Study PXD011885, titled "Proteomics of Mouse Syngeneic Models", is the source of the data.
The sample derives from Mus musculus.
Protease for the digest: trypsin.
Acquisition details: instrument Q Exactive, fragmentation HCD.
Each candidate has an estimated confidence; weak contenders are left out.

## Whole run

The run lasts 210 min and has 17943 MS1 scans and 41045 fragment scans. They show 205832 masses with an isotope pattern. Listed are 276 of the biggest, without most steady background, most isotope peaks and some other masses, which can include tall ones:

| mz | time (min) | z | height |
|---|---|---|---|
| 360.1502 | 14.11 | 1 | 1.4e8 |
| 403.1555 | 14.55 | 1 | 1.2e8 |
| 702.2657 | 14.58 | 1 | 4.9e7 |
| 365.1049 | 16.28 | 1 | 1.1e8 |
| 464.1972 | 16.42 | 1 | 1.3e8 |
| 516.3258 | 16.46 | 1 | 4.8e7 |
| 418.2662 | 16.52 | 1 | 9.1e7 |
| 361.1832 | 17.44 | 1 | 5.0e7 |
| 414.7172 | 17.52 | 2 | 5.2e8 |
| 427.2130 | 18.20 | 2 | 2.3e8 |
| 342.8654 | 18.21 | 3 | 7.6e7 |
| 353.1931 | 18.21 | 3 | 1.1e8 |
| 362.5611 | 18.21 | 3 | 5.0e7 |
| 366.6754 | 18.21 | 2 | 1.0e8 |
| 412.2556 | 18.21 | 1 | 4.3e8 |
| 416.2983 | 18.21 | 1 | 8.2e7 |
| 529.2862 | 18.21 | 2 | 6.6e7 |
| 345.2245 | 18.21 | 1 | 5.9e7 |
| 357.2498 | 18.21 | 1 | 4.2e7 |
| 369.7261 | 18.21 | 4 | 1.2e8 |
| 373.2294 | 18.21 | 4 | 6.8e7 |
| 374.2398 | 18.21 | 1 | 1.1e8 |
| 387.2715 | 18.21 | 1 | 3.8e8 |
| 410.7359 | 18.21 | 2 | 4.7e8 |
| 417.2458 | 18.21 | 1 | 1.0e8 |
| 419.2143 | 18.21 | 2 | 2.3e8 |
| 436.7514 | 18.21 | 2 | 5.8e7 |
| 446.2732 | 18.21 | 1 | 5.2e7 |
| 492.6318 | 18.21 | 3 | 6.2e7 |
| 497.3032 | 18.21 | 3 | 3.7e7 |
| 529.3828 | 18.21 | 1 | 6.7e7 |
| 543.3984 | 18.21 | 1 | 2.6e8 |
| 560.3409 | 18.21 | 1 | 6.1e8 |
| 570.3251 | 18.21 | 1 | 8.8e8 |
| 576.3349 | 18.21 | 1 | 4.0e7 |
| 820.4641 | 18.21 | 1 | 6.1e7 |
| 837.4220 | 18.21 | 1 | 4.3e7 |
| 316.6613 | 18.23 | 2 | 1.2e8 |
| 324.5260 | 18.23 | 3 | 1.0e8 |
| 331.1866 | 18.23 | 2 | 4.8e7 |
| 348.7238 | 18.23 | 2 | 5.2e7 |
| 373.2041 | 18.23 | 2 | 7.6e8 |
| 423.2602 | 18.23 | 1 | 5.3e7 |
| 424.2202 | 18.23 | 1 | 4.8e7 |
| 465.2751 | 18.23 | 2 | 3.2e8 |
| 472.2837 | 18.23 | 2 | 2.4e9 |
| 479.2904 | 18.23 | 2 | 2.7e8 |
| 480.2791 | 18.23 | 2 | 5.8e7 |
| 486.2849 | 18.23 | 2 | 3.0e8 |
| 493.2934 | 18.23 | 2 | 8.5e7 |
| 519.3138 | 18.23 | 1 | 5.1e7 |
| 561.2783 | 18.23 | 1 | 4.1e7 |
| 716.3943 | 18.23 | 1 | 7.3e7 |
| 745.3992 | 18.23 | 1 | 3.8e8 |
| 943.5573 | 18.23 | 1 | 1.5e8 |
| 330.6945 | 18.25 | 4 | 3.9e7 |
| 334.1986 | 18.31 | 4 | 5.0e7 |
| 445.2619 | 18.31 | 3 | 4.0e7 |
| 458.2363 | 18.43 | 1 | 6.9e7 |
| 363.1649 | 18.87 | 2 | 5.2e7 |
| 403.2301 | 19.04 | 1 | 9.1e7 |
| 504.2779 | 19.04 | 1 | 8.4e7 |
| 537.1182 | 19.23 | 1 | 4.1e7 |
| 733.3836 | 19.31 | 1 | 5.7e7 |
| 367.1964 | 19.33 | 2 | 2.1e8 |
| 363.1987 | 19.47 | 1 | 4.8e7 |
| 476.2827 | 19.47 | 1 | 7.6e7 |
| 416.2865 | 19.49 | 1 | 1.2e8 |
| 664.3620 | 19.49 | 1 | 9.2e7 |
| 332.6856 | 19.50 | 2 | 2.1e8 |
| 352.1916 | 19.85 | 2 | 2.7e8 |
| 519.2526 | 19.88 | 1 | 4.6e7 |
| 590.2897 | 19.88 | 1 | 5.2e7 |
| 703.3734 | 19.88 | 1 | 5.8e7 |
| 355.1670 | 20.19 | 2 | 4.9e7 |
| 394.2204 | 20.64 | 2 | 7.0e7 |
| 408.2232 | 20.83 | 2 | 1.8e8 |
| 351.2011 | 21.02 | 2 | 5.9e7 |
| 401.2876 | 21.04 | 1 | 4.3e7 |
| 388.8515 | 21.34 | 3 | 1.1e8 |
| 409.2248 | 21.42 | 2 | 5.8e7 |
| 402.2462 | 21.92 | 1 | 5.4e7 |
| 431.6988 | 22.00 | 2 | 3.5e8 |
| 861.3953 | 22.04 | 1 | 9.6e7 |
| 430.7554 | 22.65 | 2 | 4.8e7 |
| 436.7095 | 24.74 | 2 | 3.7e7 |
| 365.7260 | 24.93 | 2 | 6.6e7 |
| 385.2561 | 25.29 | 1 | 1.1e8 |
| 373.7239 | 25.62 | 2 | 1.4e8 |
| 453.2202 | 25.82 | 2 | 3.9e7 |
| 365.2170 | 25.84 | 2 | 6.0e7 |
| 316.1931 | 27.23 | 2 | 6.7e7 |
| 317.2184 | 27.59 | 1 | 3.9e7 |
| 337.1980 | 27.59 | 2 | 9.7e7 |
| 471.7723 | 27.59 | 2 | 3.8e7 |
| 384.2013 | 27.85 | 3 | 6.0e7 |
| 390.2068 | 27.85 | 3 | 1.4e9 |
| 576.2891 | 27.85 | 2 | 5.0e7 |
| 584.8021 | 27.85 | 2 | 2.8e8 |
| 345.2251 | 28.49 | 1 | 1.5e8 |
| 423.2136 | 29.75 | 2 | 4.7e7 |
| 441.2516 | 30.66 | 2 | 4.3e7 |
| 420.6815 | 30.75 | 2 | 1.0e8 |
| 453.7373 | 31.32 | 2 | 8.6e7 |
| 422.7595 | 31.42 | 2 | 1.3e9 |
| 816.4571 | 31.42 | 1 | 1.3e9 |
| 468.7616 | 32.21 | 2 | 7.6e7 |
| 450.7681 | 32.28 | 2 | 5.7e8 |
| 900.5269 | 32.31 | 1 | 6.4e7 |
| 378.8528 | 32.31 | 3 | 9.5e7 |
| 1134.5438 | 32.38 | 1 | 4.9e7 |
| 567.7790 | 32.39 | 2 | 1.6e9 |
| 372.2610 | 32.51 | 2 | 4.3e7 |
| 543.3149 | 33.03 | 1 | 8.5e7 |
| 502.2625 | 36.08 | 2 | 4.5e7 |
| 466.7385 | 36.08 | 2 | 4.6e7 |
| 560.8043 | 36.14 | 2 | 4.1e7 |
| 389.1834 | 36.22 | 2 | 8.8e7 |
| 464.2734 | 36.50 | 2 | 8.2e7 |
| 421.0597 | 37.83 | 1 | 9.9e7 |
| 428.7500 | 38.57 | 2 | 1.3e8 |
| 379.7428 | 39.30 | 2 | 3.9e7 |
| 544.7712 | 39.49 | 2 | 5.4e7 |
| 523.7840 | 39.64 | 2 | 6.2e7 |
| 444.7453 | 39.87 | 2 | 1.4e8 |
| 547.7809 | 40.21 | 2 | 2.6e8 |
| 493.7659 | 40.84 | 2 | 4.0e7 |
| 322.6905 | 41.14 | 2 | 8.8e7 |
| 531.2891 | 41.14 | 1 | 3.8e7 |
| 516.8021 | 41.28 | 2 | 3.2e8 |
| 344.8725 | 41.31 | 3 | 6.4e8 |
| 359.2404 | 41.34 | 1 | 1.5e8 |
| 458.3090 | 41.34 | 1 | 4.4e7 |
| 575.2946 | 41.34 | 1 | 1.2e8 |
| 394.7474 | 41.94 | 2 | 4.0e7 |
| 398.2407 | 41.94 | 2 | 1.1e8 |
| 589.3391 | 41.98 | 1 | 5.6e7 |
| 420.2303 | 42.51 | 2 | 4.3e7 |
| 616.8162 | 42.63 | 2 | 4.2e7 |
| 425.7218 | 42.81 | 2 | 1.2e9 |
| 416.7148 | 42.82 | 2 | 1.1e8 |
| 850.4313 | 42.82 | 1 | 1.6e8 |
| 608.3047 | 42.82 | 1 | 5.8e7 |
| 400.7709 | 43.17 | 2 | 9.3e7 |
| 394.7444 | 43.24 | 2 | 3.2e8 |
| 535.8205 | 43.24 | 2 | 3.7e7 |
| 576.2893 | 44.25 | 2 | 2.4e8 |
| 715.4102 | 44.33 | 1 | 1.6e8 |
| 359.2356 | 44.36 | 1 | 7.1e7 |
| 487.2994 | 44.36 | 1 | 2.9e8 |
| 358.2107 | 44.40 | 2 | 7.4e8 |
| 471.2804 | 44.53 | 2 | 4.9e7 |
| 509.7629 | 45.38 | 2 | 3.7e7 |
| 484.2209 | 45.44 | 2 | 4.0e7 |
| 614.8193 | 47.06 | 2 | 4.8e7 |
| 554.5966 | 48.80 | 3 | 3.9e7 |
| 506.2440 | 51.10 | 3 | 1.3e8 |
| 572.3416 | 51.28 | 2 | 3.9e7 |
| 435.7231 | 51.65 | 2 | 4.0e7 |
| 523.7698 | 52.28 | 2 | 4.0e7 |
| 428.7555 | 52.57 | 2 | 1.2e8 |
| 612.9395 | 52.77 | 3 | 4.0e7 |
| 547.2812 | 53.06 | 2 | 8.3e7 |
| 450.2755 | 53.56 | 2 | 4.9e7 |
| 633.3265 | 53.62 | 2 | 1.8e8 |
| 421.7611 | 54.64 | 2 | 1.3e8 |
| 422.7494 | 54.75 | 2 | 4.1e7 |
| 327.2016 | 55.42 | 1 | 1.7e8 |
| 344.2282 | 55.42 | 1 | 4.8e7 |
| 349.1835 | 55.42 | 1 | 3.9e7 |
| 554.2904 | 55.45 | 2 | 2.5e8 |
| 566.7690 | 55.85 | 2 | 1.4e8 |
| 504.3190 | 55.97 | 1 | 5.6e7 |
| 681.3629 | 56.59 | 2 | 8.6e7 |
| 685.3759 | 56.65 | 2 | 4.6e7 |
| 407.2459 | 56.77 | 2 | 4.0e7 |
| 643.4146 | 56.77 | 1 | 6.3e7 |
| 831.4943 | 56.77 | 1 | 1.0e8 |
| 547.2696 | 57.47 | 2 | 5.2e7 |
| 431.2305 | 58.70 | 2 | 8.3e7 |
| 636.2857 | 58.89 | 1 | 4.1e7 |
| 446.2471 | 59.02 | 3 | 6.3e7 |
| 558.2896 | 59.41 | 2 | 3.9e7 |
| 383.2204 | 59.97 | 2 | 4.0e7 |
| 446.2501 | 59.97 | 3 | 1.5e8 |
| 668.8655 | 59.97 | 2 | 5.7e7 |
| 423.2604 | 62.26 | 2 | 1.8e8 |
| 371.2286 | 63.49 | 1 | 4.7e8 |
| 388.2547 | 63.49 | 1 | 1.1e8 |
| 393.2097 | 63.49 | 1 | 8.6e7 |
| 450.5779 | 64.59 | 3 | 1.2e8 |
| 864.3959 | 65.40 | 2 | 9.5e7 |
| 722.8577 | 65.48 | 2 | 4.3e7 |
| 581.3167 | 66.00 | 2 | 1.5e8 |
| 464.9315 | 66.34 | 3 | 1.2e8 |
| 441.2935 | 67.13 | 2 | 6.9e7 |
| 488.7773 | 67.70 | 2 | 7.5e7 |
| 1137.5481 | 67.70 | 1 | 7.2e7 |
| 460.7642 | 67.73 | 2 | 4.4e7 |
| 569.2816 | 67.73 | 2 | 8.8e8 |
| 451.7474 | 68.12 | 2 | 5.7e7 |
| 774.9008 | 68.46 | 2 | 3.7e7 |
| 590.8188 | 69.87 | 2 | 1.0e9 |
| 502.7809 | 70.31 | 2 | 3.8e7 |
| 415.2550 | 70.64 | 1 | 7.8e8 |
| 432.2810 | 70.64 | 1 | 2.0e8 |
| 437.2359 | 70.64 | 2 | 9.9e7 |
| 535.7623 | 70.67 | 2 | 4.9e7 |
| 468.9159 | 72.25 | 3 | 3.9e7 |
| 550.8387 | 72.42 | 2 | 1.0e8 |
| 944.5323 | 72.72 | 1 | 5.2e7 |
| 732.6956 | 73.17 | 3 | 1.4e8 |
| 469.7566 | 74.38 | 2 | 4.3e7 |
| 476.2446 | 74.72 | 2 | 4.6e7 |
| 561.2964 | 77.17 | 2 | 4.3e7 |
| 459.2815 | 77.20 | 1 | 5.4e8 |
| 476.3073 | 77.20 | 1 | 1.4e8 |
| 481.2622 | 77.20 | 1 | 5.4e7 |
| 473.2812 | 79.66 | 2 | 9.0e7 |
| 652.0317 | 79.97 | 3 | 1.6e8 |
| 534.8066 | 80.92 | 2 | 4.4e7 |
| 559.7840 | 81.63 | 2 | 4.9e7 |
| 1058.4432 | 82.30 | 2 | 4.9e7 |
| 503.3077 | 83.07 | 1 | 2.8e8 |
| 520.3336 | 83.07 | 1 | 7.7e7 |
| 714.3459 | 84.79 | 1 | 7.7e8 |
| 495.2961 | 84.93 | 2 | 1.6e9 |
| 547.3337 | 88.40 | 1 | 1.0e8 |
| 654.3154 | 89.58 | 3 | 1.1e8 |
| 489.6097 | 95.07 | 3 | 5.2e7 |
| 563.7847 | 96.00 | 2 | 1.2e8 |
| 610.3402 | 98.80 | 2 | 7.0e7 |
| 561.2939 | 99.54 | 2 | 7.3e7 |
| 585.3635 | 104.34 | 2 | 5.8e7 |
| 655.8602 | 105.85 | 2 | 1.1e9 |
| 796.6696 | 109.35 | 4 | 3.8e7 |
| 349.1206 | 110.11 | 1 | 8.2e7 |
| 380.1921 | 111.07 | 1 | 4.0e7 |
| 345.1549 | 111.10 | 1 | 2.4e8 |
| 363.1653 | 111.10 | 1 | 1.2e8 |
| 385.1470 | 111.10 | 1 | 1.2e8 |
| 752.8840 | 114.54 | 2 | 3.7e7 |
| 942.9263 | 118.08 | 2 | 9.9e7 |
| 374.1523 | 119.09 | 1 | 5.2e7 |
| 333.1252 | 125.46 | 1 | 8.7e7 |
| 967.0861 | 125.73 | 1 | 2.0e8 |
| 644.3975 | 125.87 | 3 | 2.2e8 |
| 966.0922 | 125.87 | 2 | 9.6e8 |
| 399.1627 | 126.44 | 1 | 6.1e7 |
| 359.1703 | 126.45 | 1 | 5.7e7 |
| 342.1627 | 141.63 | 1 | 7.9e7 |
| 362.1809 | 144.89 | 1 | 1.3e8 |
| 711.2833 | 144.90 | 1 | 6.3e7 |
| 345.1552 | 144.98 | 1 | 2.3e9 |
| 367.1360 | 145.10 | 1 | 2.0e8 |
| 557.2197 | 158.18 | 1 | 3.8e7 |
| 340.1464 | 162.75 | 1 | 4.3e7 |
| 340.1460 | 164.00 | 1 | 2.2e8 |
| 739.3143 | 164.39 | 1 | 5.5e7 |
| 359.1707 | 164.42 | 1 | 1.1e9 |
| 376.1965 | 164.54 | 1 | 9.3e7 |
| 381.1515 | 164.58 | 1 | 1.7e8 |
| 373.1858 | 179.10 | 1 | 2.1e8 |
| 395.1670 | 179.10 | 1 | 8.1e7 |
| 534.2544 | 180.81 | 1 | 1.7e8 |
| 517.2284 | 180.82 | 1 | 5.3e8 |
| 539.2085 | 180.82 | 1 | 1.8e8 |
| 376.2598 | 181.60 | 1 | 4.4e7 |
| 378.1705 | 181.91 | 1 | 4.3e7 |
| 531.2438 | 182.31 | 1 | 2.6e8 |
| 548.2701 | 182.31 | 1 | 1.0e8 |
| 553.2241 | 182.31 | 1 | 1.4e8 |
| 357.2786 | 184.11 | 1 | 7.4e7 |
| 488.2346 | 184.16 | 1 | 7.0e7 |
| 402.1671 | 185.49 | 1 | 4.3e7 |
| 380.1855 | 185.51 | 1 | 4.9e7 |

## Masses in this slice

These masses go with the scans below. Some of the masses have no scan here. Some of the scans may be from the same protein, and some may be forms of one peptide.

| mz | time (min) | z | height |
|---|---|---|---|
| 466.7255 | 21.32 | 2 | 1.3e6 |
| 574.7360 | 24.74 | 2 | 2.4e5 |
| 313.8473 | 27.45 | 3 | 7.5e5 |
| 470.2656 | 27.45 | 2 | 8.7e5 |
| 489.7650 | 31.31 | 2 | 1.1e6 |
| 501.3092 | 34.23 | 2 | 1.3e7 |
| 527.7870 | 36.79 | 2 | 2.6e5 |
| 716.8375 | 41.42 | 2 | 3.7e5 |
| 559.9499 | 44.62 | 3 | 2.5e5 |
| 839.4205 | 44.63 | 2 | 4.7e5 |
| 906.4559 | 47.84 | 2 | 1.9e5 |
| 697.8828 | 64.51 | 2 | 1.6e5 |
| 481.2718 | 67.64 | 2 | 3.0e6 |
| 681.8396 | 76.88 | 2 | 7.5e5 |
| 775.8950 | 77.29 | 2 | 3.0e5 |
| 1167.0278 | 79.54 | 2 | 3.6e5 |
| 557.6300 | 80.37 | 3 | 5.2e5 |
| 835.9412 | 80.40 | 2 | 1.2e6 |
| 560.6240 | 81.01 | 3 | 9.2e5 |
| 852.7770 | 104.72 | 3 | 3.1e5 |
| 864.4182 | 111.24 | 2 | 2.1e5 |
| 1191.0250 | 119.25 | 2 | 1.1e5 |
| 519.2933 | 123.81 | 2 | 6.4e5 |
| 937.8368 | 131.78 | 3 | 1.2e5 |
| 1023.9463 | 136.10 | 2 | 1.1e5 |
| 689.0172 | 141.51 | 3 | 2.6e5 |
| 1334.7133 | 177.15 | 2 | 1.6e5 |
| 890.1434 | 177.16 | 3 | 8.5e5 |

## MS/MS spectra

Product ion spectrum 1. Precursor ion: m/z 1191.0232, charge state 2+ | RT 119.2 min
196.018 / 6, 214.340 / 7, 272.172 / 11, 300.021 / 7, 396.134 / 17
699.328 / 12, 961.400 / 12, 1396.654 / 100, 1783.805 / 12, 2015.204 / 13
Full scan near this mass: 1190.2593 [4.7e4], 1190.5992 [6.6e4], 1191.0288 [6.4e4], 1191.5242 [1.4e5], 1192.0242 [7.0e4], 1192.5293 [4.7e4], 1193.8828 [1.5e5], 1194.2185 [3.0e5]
Candidate sequences:
  ESYAFDGSQPPEEFGFSFSPR, 0.60
From: HCLS1-associated protein X-1 (Hax1, O35387), if the peptide is right
Matched peaks:
mz,ion
272.172,y2
1396.654,y12
1783.805,y16

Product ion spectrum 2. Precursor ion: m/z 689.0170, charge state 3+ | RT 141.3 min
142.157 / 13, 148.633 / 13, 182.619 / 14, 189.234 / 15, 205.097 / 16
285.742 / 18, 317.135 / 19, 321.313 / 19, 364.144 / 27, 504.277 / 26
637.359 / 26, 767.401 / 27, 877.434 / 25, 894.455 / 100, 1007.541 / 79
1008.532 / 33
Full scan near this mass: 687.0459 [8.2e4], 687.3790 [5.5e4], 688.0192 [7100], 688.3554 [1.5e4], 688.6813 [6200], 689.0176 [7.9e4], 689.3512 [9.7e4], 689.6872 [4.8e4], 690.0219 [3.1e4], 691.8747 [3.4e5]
Candidate sequences:
  SDLEANVDTLIQETEFLK, 0.60
From: Keratin, type II cuticular Hb4 (Krt84, Q99M73) (or a close relative), a common contaminant, if the peptide is right
Matched peaks:
mz,ion
637.359,y5
894.455,y7
1007.541,y8
504.277,y8^2
877.434,y7-NH3

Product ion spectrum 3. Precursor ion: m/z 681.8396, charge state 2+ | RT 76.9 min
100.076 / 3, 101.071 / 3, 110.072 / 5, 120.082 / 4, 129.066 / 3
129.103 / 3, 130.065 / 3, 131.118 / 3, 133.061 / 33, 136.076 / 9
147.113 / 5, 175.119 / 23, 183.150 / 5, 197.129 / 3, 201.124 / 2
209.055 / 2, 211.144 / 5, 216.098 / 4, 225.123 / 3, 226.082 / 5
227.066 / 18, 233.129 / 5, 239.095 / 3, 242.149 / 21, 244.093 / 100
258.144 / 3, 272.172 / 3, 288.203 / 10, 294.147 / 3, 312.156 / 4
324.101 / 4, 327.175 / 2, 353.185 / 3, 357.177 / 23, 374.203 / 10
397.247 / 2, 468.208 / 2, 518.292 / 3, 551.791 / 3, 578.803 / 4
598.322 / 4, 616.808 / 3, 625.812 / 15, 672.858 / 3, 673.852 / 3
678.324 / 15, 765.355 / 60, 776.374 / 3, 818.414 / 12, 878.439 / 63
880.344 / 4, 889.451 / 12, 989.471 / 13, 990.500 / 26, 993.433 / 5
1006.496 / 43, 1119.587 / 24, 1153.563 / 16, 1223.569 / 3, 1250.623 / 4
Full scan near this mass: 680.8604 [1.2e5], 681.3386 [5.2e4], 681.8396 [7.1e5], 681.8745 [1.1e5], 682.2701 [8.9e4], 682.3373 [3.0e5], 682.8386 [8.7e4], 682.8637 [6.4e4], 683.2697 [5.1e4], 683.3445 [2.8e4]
Candidate sequences:
  DQLQLSC[Carbamidomethyl]TELR, 0.99
From: Cytospin-B (Specc1, Q5SXY1)
Matched peaks:
mz,ion
175.119,y1
288.203,y2
518.292,y4
678.324,y5
765.355,y6
878.439,y7
1006.496,y8
1119.587,y9
244.093,b2
357.177,b3
598.322,b5
989.471,y8-NH3
226.082,b2-H2O
227.066,b2-NH3
468.208,b4-NH3
216.098,a2
201.124,internal LS
242.149,internal QL
101.071,immonium Q

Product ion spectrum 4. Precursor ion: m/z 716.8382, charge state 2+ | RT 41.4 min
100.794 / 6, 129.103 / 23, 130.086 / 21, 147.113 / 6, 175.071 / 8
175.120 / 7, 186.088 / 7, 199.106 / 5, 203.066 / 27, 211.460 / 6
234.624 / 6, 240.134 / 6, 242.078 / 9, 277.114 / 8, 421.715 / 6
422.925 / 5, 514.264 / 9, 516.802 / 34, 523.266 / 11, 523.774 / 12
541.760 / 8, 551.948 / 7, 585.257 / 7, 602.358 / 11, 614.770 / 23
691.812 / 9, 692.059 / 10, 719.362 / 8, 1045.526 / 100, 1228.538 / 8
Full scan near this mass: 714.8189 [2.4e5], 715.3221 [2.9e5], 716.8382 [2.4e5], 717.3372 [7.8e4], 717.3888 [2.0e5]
Candidate sequences:
  DSGQPGTASSQELR, 0.90
From: Leucine-rich repeats and immunoglobulin-like domains protein 1 (Lrig1, P70193)
Matched peaks:
mz,ion
175.120,y1
719.362,y6
1045.526,y10
523.266,y10^2
203.066,b2
514.264,y10-H2O^2
242.078,b3-H2O
175.071,a2
186.088,internal GQ

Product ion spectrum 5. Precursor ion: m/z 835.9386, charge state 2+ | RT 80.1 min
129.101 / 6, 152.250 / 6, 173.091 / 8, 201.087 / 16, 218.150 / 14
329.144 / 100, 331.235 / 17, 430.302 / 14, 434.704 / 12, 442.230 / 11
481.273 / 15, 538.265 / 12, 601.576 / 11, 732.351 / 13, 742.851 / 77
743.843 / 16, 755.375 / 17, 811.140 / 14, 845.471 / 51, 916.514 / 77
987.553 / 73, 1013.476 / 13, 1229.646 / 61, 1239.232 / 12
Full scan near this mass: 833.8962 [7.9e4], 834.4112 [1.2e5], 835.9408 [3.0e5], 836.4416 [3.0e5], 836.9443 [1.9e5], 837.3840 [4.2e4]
Candidate sequences:
  AEQINQAAGEASAVLAK, 0.99
From: Stomatin-like protein 2, mitochondrial (Stoml2, Q99JB2)
Matched peaks:
mz,ion
218.150,y2
331.235,y3
430.302,y4
845.471,y9
916.514,y10
987.553,y11
1229.646,y13
201.087,b2
329.144,b3
442.230,b4
755.375,b7
129.101,y1-H2O
538.265,b5-H2O
173.091,a2

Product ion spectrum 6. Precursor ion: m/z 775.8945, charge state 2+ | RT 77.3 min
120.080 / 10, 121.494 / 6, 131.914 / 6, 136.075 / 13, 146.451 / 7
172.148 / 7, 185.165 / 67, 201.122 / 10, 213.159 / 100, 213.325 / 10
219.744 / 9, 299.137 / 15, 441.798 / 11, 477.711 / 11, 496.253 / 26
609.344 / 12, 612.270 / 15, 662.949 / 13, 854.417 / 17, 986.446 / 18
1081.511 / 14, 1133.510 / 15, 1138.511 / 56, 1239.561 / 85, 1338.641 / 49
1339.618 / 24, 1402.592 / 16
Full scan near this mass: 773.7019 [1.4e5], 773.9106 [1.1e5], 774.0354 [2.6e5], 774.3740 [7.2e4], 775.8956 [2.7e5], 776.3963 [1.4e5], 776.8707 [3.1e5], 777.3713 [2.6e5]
Candidate sequences:
  IVVTGNNEDISFSR, 0.90
From: Mitochondrial fission factor (Mff, Q6PCP5)
Matched peaks:
mz,ion
496.253,y4
609.344,y5
1081.511,y9
1138.511,y10
1239.561,y11
1338.641,y12
213.159,b2
185.165,a2
201.122,internal VT
120.080,immonium F

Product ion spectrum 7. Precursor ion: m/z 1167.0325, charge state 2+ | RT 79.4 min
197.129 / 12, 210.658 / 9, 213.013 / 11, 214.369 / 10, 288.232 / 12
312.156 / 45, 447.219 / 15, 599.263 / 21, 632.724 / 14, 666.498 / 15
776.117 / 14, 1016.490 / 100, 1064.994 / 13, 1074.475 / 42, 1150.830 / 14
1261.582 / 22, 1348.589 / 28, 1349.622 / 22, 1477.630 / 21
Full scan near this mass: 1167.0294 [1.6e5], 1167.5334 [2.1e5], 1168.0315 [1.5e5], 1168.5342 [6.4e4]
Candidate sequences:
  ETVKFM[Oxidation]YTDWADRDSPEAR, 0.55
  SVPVDSAEAQSGGMPEETLENGK as its M+1 isotope, 0.15
More than one sequence is compatible with the scan.
From: Neuroligin 4-like (Nlgn4l, B0F2B4), if the peptide is right
Matched peaks for the first candidate:
mz,ion
1016.490,b8
312.156,b3-H2O

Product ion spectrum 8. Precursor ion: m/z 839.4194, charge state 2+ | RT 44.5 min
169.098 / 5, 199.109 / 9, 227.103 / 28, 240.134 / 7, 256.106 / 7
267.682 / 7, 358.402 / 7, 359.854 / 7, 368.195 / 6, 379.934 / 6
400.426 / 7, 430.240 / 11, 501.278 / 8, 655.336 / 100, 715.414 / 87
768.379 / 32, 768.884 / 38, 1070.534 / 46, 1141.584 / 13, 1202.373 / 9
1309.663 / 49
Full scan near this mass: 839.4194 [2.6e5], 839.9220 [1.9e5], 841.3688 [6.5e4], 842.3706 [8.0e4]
Candidate sequences:
  AAPEPAAGGGGAAAQAPSAR, 0.90
From: Cardiolipin synthase (CMP-forming) (Crls1, Q80ZM8)
Matched peaks:
mz,ion
430.240,y4
501.278,y5
1070.534,y13
1141.584,y14
1309.663,y16
655.336,y16^2
768.379,y18^2
240.134,b3
169.098,internal AP
199.109,internal PE-CO
227.103,internal PE
368.195,internal AQAP
768.884,y18^2 isotope

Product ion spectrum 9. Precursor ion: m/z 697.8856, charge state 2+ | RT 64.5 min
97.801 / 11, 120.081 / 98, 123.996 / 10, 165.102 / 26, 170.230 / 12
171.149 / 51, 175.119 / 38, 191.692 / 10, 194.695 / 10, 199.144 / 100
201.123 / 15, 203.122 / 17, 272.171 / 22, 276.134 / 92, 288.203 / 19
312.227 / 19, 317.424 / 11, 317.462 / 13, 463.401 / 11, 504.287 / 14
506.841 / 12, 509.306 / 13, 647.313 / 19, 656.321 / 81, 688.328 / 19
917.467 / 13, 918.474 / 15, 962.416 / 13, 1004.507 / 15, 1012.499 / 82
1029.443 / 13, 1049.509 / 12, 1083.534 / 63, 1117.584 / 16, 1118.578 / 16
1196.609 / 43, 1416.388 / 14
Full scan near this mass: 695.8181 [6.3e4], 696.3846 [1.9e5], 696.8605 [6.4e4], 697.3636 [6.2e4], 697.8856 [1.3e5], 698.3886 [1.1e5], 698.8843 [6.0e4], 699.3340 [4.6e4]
Candidate sequences:
  VVLAGC[Carbamidomethyl]VPQAQPR, 0.90
From: Threonylcarbamoyladenosine tRNA methylthiotransferase (Cdkal1, Q91WE6)
Matched peaks:
mz,ion
175.119,y1
272.171,y2
1012.499,y9
1083.534,y10
1196.609,y11
199.144,b2
312.227,b3
171.149,a2

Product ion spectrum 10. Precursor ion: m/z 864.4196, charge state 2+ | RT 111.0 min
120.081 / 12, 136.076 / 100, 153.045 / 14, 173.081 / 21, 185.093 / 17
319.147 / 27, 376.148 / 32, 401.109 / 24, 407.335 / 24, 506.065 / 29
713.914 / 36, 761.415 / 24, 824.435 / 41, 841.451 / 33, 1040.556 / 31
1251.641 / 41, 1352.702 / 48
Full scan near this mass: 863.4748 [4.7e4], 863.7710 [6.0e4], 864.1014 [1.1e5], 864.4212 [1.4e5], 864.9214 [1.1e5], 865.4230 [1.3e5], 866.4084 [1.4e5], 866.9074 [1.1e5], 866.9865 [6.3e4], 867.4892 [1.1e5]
Candidate sequences:
  DPYTGEQISLFQAMK, 0.60
From: Plectin (Plec, Q9QXS1), if the peptide is right
Matched peaks:
mz,ion
824.435,y7
1251.641,y11
1352.702,y12
376.148,b3
185.093,a2
120.081,immonium F
136.076,immonium Y

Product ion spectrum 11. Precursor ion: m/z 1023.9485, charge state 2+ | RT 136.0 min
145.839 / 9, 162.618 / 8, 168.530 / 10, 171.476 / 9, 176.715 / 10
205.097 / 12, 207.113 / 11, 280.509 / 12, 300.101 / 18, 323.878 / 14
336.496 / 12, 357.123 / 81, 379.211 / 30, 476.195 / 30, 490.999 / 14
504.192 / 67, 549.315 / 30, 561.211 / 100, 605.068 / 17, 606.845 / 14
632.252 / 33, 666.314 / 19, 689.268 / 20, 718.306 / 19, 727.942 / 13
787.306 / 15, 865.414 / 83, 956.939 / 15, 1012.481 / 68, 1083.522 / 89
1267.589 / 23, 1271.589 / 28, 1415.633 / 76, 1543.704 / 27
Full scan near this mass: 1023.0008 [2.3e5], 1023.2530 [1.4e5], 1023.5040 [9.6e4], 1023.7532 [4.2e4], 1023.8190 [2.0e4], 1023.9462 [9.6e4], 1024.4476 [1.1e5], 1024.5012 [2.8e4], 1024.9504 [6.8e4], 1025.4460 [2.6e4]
Candidate sequences:
  C[Pyro-carbamidomethyl]GVGFGAGSGMAFGSGDGLGFR, 0.70
From: Keratin, type II cuticular Hb4 (Krt84, Q99M73) (or a close relative), a common contaminant, if the peptide is right
Matched peaks:
mz,ion
379.211,y3
549.315,y5
865.414,y9
1012.481,y10
1083.522,y11
1271.589,y13
1415.633,y15
1543.704,y17
300.101,b3
357.123,b4
504.192,b5
561.211,b6
632.252,b7
689.268,b8
476.195,a5
205.097,internal GF

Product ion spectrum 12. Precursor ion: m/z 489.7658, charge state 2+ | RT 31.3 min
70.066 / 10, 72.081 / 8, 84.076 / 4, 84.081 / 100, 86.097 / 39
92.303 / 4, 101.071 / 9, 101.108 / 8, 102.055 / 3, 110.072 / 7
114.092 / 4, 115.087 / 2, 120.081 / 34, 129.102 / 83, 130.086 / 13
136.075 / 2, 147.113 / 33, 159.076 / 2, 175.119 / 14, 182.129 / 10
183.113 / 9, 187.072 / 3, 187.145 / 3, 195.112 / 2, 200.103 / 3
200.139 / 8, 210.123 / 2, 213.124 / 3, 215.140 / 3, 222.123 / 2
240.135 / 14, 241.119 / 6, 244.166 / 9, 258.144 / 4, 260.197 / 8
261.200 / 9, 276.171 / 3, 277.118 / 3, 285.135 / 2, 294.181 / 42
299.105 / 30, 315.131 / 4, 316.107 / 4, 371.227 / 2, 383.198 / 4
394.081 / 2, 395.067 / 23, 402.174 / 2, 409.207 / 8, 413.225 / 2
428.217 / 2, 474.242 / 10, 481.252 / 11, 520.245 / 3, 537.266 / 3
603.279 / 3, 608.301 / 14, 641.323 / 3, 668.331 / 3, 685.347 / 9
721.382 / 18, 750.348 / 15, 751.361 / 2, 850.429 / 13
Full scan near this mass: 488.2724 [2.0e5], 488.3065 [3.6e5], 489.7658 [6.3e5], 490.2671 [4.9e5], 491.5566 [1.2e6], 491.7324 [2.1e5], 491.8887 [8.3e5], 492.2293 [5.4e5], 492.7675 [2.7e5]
Candidate sequences:
  KELASSSTR, 0.99
From: Collagen alpha-1(XVII) chain (Col17a1, Q07563)
Matched peaks:
mz,ion
175.119,y1
276.171,y2
537.266,y5
608.301,y6
721.382,y7
850.429,y8
258.144,b2
371.227,b3
520.245,y5-NH3
240.135,b2-H2O
241.119,b2-NH3
213.124,b4-NH3^2
685.347,b7-H2O
101.108,a1
481.252,prec-NH3^2
84.081,immonium K-NH3
86.097,immonium L/I
102.055,immonium E

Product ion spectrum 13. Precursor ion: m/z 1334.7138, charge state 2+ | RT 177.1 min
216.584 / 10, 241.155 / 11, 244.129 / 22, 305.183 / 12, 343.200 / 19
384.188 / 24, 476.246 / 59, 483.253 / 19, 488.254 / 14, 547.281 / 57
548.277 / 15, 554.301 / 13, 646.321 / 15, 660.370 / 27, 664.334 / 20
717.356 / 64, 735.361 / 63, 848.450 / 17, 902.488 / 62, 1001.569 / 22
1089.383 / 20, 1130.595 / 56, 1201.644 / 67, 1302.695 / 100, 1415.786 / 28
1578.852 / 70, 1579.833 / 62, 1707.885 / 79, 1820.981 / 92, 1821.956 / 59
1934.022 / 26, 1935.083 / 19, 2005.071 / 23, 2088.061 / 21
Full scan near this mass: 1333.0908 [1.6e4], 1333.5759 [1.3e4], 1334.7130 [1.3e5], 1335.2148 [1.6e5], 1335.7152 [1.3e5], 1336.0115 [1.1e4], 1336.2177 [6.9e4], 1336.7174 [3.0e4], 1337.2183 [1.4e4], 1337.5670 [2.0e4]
Candidate sequences:
  TAAVYSAAILEYLTAEVLELAGNASK, 0.99
From: Histone H2A.Z (H2az1, P0C0S6) (or a close relative)
Matched peaks:
mz,ion
305.183,y3
476.246,y5
547.281,y6
660.370,y7
902.488,y9
1001.569,y10
1130.595,y11
1201.644,y12
1302.695,y13
1415.786,y14
1578.852,y15
1707.885,y16
1820.981,y17
1934.022,y18
2005.071,y19
244.129,b3
343.200,b4
664.334,b7
735.361,b8
848.450,b9
488.254,b5-H2O
646.321,b7-H2O
717.356,b8-H2O

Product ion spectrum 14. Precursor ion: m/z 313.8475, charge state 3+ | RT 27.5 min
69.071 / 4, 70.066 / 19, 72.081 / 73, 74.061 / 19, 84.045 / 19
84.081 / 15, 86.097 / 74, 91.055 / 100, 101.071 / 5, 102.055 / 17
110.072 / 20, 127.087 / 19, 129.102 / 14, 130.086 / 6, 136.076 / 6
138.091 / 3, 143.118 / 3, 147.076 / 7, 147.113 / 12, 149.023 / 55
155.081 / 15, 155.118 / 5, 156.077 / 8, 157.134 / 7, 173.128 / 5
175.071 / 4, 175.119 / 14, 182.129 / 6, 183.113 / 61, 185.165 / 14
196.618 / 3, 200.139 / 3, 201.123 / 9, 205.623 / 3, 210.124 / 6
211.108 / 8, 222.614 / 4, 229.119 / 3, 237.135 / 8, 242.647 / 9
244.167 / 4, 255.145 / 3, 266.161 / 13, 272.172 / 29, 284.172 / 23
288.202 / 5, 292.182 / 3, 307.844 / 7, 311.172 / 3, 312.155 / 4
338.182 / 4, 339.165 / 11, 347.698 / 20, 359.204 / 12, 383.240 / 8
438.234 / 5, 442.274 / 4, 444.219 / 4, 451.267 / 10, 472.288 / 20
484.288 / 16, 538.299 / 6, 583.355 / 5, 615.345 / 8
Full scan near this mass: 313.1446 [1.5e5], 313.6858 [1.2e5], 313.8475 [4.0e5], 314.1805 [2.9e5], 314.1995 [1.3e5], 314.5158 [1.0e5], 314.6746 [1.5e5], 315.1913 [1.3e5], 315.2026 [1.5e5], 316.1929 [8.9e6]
Candidate sequences:
  QVEVTVHK, 0.99
From: Plectin (Plec, Q9QXS1)
Matched peaks:
mz,ion
147.113,y1
74.061,y1^2
284.172,y2
383.240,y3
484.288,y4
242.647,y4^2
583.355,y5
292.182,y5^2
129.102,y1-H2O
130.086,y1-NH3
266.161,y2-H2O
347.698,y6-H2O^2
210.124,b2-H2O
211.108,b2-NH3
339.165,b3-H2O
438.234,b4-H2O
101.071,a1
200.139,a2
307.844,prec-H2O^3
338.182,internal TVH
72.081,immonium V
84.045,immonium E-H2O
84.081,immonium K-NH3
102.055,immonium E
110.072,immonium H

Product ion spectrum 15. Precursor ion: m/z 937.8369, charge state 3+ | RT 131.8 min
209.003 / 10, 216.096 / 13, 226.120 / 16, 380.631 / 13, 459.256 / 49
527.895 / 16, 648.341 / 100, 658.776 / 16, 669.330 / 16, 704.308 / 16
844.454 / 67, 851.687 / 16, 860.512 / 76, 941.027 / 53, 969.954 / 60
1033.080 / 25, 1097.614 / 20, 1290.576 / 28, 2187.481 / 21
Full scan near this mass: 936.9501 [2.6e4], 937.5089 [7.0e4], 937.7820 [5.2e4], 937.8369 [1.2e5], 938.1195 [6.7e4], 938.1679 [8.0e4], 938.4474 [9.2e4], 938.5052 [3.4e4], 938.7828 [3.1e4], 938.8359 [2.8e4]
Candidate sequences:
  MSASQLEALC[Carbamidomethyl]PQVINAALALAAKPQSK as its M+1 isotope, 0.40
  MSASQLEALC[Carbamidomethyl]PQVIN[Deamidated]AALALAAKPQSK, 0.15
From: Catenin alpha-1 (Ctnna1, P26231), if the peptide is right
Matched peaks for the first candidate:
mz,ion
459.256,y4
860.512,y17^2

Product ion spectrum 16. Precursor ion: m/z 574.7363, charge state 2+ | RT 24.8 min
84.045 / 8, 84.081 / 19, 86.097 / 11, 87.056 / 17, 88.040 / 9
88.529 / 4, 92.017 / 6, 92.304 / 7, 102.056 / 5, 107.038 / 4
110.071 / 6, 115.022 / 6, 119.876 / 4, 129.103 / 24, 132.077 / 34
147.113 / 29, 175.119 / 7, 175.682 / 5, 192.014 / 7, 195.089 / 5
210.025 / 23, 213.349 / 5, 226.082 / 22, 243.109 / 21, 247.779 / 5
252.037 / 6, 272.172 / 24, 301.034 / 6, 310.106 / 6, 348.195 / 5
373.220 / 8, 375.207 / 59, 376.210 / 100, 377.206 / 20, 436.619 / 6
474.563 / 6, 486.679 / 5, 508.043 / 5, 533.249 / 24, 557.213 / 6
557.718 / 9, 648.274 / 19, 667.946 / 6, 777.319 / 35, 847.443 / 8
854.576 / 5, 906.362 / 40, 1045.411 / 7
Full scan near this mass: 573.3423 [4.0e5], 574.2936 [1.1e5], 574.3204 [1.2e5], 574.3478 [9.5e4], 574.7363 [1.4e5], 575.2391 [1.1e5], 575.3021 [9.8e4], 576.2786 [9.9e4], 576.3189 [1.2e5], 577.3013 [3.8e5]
Candidate sequences:
  NQEEDC[Carbamidomethyl]TPR, 0.99
From: NEDD4 family-interacting protein 2 (Ndfip2, Q91ZP6)
Matched peaks:
mz,ion
175.119,y1
272.172,y2
373.220,y3
533.249,y4
648.274,y5
777.319,y6
906.362,y7
243.109,b2
226.082,b2-NH3
87.056,a1
84.045,immonium E-H2O
88.040,immonium D
102.056,immonium E

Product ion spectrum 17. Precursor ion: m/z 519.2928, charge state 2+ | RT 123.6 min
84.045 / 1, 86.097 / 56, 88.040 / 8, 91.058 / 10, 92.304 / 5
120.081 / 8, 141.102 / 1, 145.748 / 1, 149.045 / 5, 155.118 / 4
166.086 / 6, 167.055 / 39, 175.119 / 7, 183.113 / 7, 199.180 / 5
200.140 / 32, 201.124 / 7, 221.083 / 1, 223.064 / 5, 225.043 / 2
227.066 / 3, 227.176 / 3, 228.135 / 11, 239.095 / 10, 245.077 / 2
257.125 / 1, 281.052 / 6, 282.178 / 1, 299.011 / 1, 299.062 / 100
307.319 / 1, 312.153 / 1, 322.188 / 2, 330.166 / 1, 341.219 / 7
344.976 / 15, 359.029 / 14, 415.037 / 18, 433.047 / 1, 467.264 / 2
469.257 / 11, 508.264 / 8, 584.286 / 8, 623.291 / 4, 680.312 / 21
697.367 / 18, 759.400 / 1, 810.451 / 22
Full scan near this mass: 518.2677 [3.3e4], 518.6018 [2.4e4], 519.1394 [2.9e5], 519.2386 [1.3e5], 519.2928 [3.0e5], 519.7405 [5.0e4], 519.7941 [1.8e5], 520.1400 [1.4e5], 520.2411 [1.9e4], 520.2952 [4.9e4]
Candidate sequences:
  NLLIDFFR, 0.99
From: Ribosome production factor 2 homolog (Rpf2, Q9JJ80)
Matched peaks:
mz,ion
175.119,y1
322.188,y2
469.257,y3
584.286,y4
697.367,y5
810.451,y6
228.135,b2
341.219,b3
200.140,a2
86.097,immonium L/I
88.040,immonium D
120.081,immonium F

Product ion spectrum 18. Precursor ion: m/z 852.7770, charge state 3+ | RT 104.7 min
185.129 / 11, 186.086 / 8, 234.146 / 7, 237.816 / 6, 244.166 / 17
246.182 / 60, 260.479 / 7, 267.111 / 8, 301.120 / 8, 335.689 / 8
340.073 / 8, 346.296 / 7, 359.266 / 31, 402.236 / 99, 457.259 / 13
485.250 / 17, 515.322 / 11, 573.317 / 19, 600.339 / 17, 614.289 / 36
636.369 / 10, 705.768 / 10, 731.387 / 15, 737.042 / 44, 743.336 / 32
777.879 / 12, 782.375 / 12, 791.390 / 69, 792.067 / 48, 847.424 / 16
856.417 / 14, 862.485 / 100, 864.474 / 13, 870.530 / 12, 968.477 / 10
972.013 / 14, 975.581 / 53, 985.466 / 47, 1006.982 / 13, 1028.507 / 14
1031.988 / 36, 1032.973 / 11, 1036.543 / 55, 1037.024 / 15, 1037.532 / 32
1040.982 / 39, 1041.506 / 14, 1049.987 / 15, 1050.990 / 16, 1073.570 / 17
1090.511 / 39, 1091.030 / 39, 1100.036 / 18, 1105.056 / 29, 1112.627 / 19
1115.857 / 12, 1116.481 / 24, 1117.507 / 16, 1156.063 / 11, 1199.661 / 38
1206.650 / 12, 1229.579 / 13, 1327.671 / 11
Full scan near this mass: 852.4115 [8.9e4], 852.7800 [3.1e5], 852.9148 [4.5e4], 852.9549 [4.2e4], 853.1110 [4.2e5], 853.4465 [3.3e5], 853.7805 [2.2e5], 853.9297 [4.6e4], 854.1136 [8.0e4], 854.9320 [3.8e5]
Candidate sequences:
  ALYHEEIEMLQSHISETSVIVK, 0.99
From: Keratin, type II cuticular Hb4 (Krt84, Q99M73) (or a close relative), a common contaminant
Matched peaks:
mz,ion
246.182,y2
359.266,y3
862.485,y8
975.581,y9
1112.627,y10
1199.661,y11
600.339,y11^2
972.013,y17^2
1036.543,y18^2
1105.056,y19^2
737.042,y19^3
185.129,b2
485.250,b4
614.289,b5
743.336,b6
856.417,b7
985.466,b8
1116.481,b9
1229.579,b10
1049.987,b18^2
1156.063,b20^2
782.375,b13-H2O^2
1040.982,b18-H2O^2
1090.511,b19-H2O^2
1091.030,b19-NH3^2
457.259,a4
267.111,internal HE

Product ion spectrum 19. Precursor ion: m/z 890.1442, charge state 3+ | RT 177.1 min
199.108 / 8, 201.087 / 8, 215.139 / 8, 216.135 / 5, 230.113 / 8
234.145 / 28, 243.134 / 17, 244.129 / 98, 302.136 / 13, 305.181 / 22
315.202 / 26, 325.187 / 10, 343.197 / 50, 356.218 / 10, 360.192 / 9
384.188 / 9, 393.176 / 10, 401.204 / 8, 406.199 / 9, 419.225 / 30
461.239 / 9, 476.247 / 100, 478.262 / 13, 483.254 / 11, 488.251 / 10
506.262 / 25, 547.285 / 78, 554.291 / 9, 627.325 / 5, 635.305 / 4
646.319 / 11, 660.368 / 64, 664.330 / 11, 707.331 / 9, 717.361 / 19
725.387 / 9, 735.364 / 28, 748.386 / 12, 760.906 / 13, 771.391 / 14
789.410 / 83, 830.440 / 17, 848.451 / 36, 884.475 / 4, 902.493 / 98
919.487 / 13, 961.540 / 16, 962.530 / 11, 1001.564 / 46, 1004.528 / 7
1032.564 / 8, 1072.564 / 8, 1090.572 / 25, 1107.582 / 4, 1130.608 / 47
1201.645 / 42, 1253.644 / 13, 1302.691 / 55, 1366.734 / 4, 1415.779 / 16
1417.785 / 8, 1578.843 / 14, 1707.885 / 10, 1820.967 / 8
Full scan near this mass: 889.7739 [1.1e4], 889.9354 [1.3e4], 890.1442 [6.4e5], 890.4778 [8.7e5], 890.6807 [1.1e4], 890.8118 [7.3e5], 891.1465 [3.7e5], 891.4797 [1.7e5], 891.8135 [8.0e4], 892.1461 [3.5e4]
Same neutral mass as scan 13, at another charge and at about the same time. Shared peaks include that scan's y10, y11, y12, y13, y14, y15, y16 and y17.
Candidate sequences:
  TAAVYSAAILEYLTAEVLELAGNASK, 0.99
From: Histone H2A.Z (H2az1, P0C0S6) (or a close relative)
Matched peaks:
mz,ion
234.145,y2
305.181,y3
419.225,y4
476.247,y5
547.285,y6
660.368,y7
789.410,y8
902.493,y9
1001.564,y10
1130.608,y11
1201.645,y12
1302.691,y13
1415.779,y14
1578.843,y15
1707.885,y16
1820.967,y17
244.129,b3
343.197,b4
506.262,b5
664.330,b7
735.364,b8
848.451,b9
961.540,b10
1090.572,b11
1253.644,b12
1366.734,b13
230.113,y5-NH3^2
325.187,b4-H2O
488.251,b5-H2O
646.319,b7-H2O
717.361,b8-H2O
830.440,b9-H2O
1072.564,b11-H2O
216.135,a3
315.202,a4
884.475,prec-NH3^3
201.087,internal AE
215.139,internal LT
243.134,internal LE
302.136,internal TAE
356.218,internal ILE
393.176,internal YSAA
401.204,internal TAEV
406.199,internal LEY

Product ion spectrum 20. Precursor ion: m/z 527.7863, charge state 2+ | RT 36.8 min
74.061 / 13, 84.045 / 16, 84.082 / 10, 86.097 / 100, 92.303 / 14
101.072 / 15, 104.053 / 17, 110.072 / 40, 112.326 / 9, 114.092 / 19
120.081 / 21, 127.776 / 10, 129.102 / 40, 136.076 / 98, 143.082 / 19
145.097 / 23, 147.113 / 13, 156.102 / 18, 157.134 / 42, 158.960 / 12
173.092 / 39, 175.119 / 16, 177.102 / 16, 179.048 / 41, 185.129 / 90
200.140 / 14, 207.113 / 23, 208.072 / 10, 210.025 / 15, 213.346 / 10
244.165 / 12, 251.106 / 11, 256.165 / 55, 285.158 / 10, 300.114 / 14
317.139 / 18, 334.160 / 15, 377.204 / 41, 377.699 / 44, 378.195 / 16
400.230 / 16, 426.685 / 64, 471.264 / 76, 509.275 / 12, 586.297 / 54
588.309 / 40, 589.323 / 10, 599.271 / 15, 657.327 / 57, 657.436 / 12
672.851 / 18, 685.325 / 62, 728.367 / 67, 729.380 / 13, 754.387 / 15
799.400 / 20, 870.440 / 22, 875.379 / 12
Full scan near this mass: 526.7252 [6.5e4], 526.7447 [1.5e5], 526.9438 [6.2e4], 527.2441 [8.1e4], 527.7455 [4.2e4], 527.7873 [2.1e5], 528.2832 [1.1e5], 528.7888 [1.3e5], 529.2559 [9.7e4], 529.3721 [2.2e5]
Candidate sequences:
  LAAAAADAPQR, 0.99
From: NEDD4 family-interacting protein 2 (Ndfip2, Q91ZP6)
Matched peaks:
mz,ion
175.119,y1
400.230,y3
471.264,y4
586.297,y5
657.327,y6
728.367,y7
799.400,y8
870.440,y9
185.129,b2
256.165,b3
157.134,a2
285.158,internal AAAA
84.045,immonium Q-NH3
86.097,immonium L/I
101.072,immonium Q

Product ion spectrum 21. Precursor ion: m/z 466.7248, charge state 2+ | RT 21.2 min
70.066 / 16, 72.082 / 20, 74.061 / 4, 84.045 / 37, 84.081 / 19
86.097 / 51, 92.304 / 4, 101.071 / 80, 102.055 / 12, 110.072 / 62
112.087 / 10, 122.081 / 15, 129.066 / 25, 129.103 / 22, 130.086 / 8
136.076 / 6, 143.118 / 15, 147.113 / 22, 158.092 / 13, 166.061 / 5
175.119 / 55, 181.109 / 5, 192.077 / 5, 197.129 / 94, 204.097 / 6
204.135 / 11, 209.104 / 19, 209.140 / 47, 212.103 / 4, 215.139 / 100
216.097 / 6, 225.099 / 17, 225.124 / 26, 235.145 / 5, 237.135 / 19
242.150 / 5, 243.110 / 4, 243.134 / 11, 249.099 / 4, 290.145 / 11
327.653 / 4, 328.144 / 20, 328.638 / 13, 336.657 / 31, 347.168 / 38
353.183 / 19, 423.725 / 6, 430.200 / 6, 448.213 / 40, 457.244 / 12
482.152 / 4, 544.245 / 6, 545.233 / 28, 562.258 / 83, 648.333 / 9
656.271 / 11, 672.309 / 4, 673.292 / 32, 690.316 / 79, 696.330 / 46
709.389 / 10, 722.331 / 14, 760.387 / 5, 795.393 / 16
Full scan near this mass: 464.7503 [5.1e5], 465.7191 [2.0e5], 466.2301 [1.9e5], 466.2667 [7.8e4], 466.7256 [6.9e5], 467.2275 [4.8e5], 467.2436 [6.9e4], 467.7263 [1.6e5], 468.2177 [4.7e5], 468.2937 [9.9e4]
Candidate sequences:
  EIQNTGDR, 0.99
From: Plectin (Plec, Q9QXS1)
Matched peaks:
mz,ion
175.119,y1
290.145,y2
347.168,y3
448.213,y4
562.258,y5
690.316,y6
243.134,b2
158.092,y1-NH3
430.200,y4-H2O
216.097,y4-NH3^2
544.245,y5-H2O
545.233,y5-NH3
672.309,y6-H2O
673.292,y6-NH3
336.657,y6-H2O^2
225.124,b2-H2O
353.183,b3-H2O
102.055,a1
215.139,a2
242.150,internal IQ
243.110,internal QN
74.061,immonium T
84.045,immonium E-H2O
86.097,immonium L/I
101.071,immonium Q
112.087,immonium R-NH3

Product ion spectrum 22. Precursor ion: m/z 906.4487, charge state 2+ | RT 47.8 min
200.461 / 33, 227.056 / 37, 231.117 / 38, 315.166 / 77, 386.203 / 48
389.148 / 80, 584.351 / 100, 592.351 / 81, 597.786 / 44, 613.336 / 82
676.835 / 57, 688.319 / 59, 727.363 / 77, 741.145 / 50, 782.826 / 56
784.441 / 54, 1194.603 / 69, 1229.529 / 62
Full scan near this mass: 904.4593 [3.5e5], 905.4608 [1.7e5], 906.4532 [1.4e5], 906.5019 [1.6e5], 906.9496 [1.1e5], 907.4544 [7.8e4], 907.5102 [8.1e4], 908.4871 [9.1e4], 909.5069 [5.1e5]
Candidate sequences:
  SSLATASSEGHAEPVVNR, 0.90
From: Isoform 2 of Transmembrane protein 237 (Tmem237, Q3V0J1-2) (or a close relative)
Matched peaks:
mz,ion
584.351,y5
784.441,y7
1194.603,y11
597.786,y11^2
676.835,y13^2
727.363,y14^2

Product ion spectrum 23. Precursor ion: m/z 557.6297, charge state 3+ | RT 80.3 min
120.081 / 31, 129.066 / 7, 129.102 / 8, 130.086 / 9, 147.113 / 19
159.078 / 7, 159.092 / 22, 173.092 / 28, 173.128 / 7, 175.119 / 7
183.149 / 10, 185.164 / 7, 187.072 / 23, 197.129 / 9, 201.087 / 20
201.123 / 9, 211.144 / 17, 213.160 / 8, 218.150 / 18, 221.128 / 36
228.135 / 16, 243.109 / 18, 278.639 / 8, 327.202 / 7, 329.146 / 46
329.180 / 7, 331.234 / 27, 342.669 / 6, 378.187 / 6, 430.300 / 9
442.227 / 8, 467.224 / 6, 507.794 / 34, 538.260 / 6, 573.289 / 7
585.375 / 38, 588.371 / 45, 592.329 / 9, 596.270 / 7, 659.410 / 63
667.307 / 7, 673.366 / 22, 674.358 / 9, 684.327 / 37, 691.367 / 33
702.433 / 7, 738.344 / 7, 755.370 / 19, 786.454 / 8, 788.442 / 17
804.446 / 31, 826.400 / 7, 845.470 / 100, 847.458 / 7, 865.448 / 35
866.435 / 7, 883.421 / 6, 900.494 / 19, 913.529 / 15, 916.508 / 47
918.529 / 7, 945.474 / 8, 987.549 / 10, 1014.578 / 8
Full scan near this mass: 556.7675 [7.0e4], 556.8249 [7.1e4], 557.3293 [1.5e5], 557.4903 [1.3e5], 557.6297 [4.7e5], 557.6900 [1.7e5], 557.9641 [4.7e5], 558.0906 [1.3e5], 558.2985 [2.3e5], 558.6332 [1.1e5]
Same neutral mass as scan 5, at another charge and at about the same time. Shared peaks include scan 5's b4, b7, y2, y3, y4, y9, y10 and y11.
Candidate sequences:
  AEQINQAAGEASAVLAK, 0.99
From: Stomatin-like protein 2, mitochondrial (Stoml2, Q99JB2)
Matched peaks:
mz,ion
147.113,y1
218.150,y2
331.234,y3
430.300,y4
588.371,y6
659.410,y7
788.442,y8
845.470,y9
916.508,y10
987.549,y11
201.087,b2
329.146,b3
442.227,b4
684.327,b6
755.370,b7
826.400,b8
883.421,b9
129.102,y1-H2O
130.086,y1-NH3
201.123,y2-NH3
538.260,b5-H2O
667.307,b6-NH3
738.344,b7-NH3
173.092,a2
129.066,internal AG
159.078,internal AS
185.164,internal VL-CO
187.072,internal GE
213.160,internal VL
228.135,internal IN
243.109,internal NQ
329.180,internal ASAV

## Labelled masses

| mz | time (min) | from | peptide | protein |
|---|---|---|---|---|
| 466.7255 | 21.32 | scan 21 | EIQNTGDR | Plec |
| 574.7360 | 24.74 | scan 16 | NQEEDC[Carbamidomethyl]TPR | Ndfip2 |
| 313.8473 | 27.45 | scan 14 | QVEVTVHK | Plec |
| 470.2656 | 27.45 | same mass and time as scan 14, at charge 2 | QVEVTVHK | Plec |
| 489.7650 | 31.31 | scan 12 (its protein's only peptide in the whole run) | KELASSSTR | Col17a1 (rests on one peptide) |
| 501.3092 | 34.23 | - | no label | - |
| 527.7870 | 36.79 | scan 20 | LAAAAADAPQR | Ndfip2 |
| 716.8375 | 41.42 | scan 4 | DSGQPGTASSQELR | Lrig1 |
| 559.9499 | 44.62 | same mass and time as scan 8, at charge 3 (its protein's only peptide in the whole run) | AAPEPAAGGGGAAAQAPSAR | Crls1 (rests on one peptide) |
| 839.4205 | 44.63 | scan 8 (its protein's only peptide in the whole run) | AAPEPAAGGGGAAAQAPSAR | Crls1 (rests on one peptide) |
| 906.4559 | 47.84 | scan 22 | SSLATASSEGHAEPVVNR | Tmem237 (or a close relative) |
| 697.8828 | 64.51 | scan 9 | VVLAGC[Carbamidomethyl]VPQAQPR | Cdkal1 |
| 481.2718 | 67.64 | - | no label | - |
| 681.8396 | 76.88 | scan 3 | DQLQLSC[Carbamidomethyl]TELR | Specc1 |
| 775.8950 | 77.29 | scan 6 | IVVTGNNEDISFSR | Mff |
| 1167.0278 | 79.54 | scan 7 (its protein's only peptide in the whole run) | ETVKFM[Oxidation]YTDWADRDSPEAR (uncertain) | Nlgn4l, if the peptide is right (rests on one peptide) |
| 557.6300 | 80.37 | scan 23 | AEQINQAAGEASAVLAK | Stoml2 |
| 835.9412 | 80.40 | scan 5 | AEQINQAAGEASAVLAK | Stoml2 |
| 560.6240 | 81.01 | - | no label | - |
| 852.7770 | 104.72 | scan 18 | ALYHEEIEMLQSHISETSVIVK | Krt84 (or a close relative), a contaminant |
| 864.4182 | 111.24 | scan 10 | DPYTGEQISLFQAMK (uncertain) | Plec, if the peptide is right |
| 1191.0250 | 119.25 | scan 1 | ESYAFDGSQPPEEFGFSFSPR (uncertain) | Hax1, if the peptide is right |
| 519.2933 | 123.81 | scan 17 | NLLIDFFR | Rpf2 |
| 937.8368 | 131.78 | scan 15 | MSASQLEALC[Carbamidomethyl]PQVINAALALAAKPQSK as its M+1 isotope (only a guess) | Ctnna1, if the peptide is right |
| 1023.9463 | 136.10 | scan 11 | C[Pyro-carbamidomethyl]GVGFGAGSGMAFGSGDGLGFR (uncertain) | Krt84 (or a close relative), a contaminant, if the peptide is right |
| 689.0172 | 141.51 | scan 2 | SDLEANVDTLIQETEFLK (uncertain) | Krt84 (or a close relative), a contaminant, if the peptide is right |
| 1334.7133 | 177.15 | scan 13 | TAAVYSAAILEYLTAEVLELAGNASK | H2az1 (or a close relative) |
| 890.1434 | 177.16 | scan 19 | TAAVYSAAILEYLTAEVLELAGNASK | H2az1 (or a close relative) |

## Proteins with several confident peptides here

- Scans 14 and 21: 2 peptides of Plectin (Plec, Q9QXS1). These scans cover residues 819-826 and 962-969 of its 4691 residues. Scan 10 may belong here too.
- Scans 16 and 20: 2 peptides of NEDD4 family-interacting protein 2 (Ndfip2, Q91ZP6). These scans cover residues 172-191 of its 311 residues.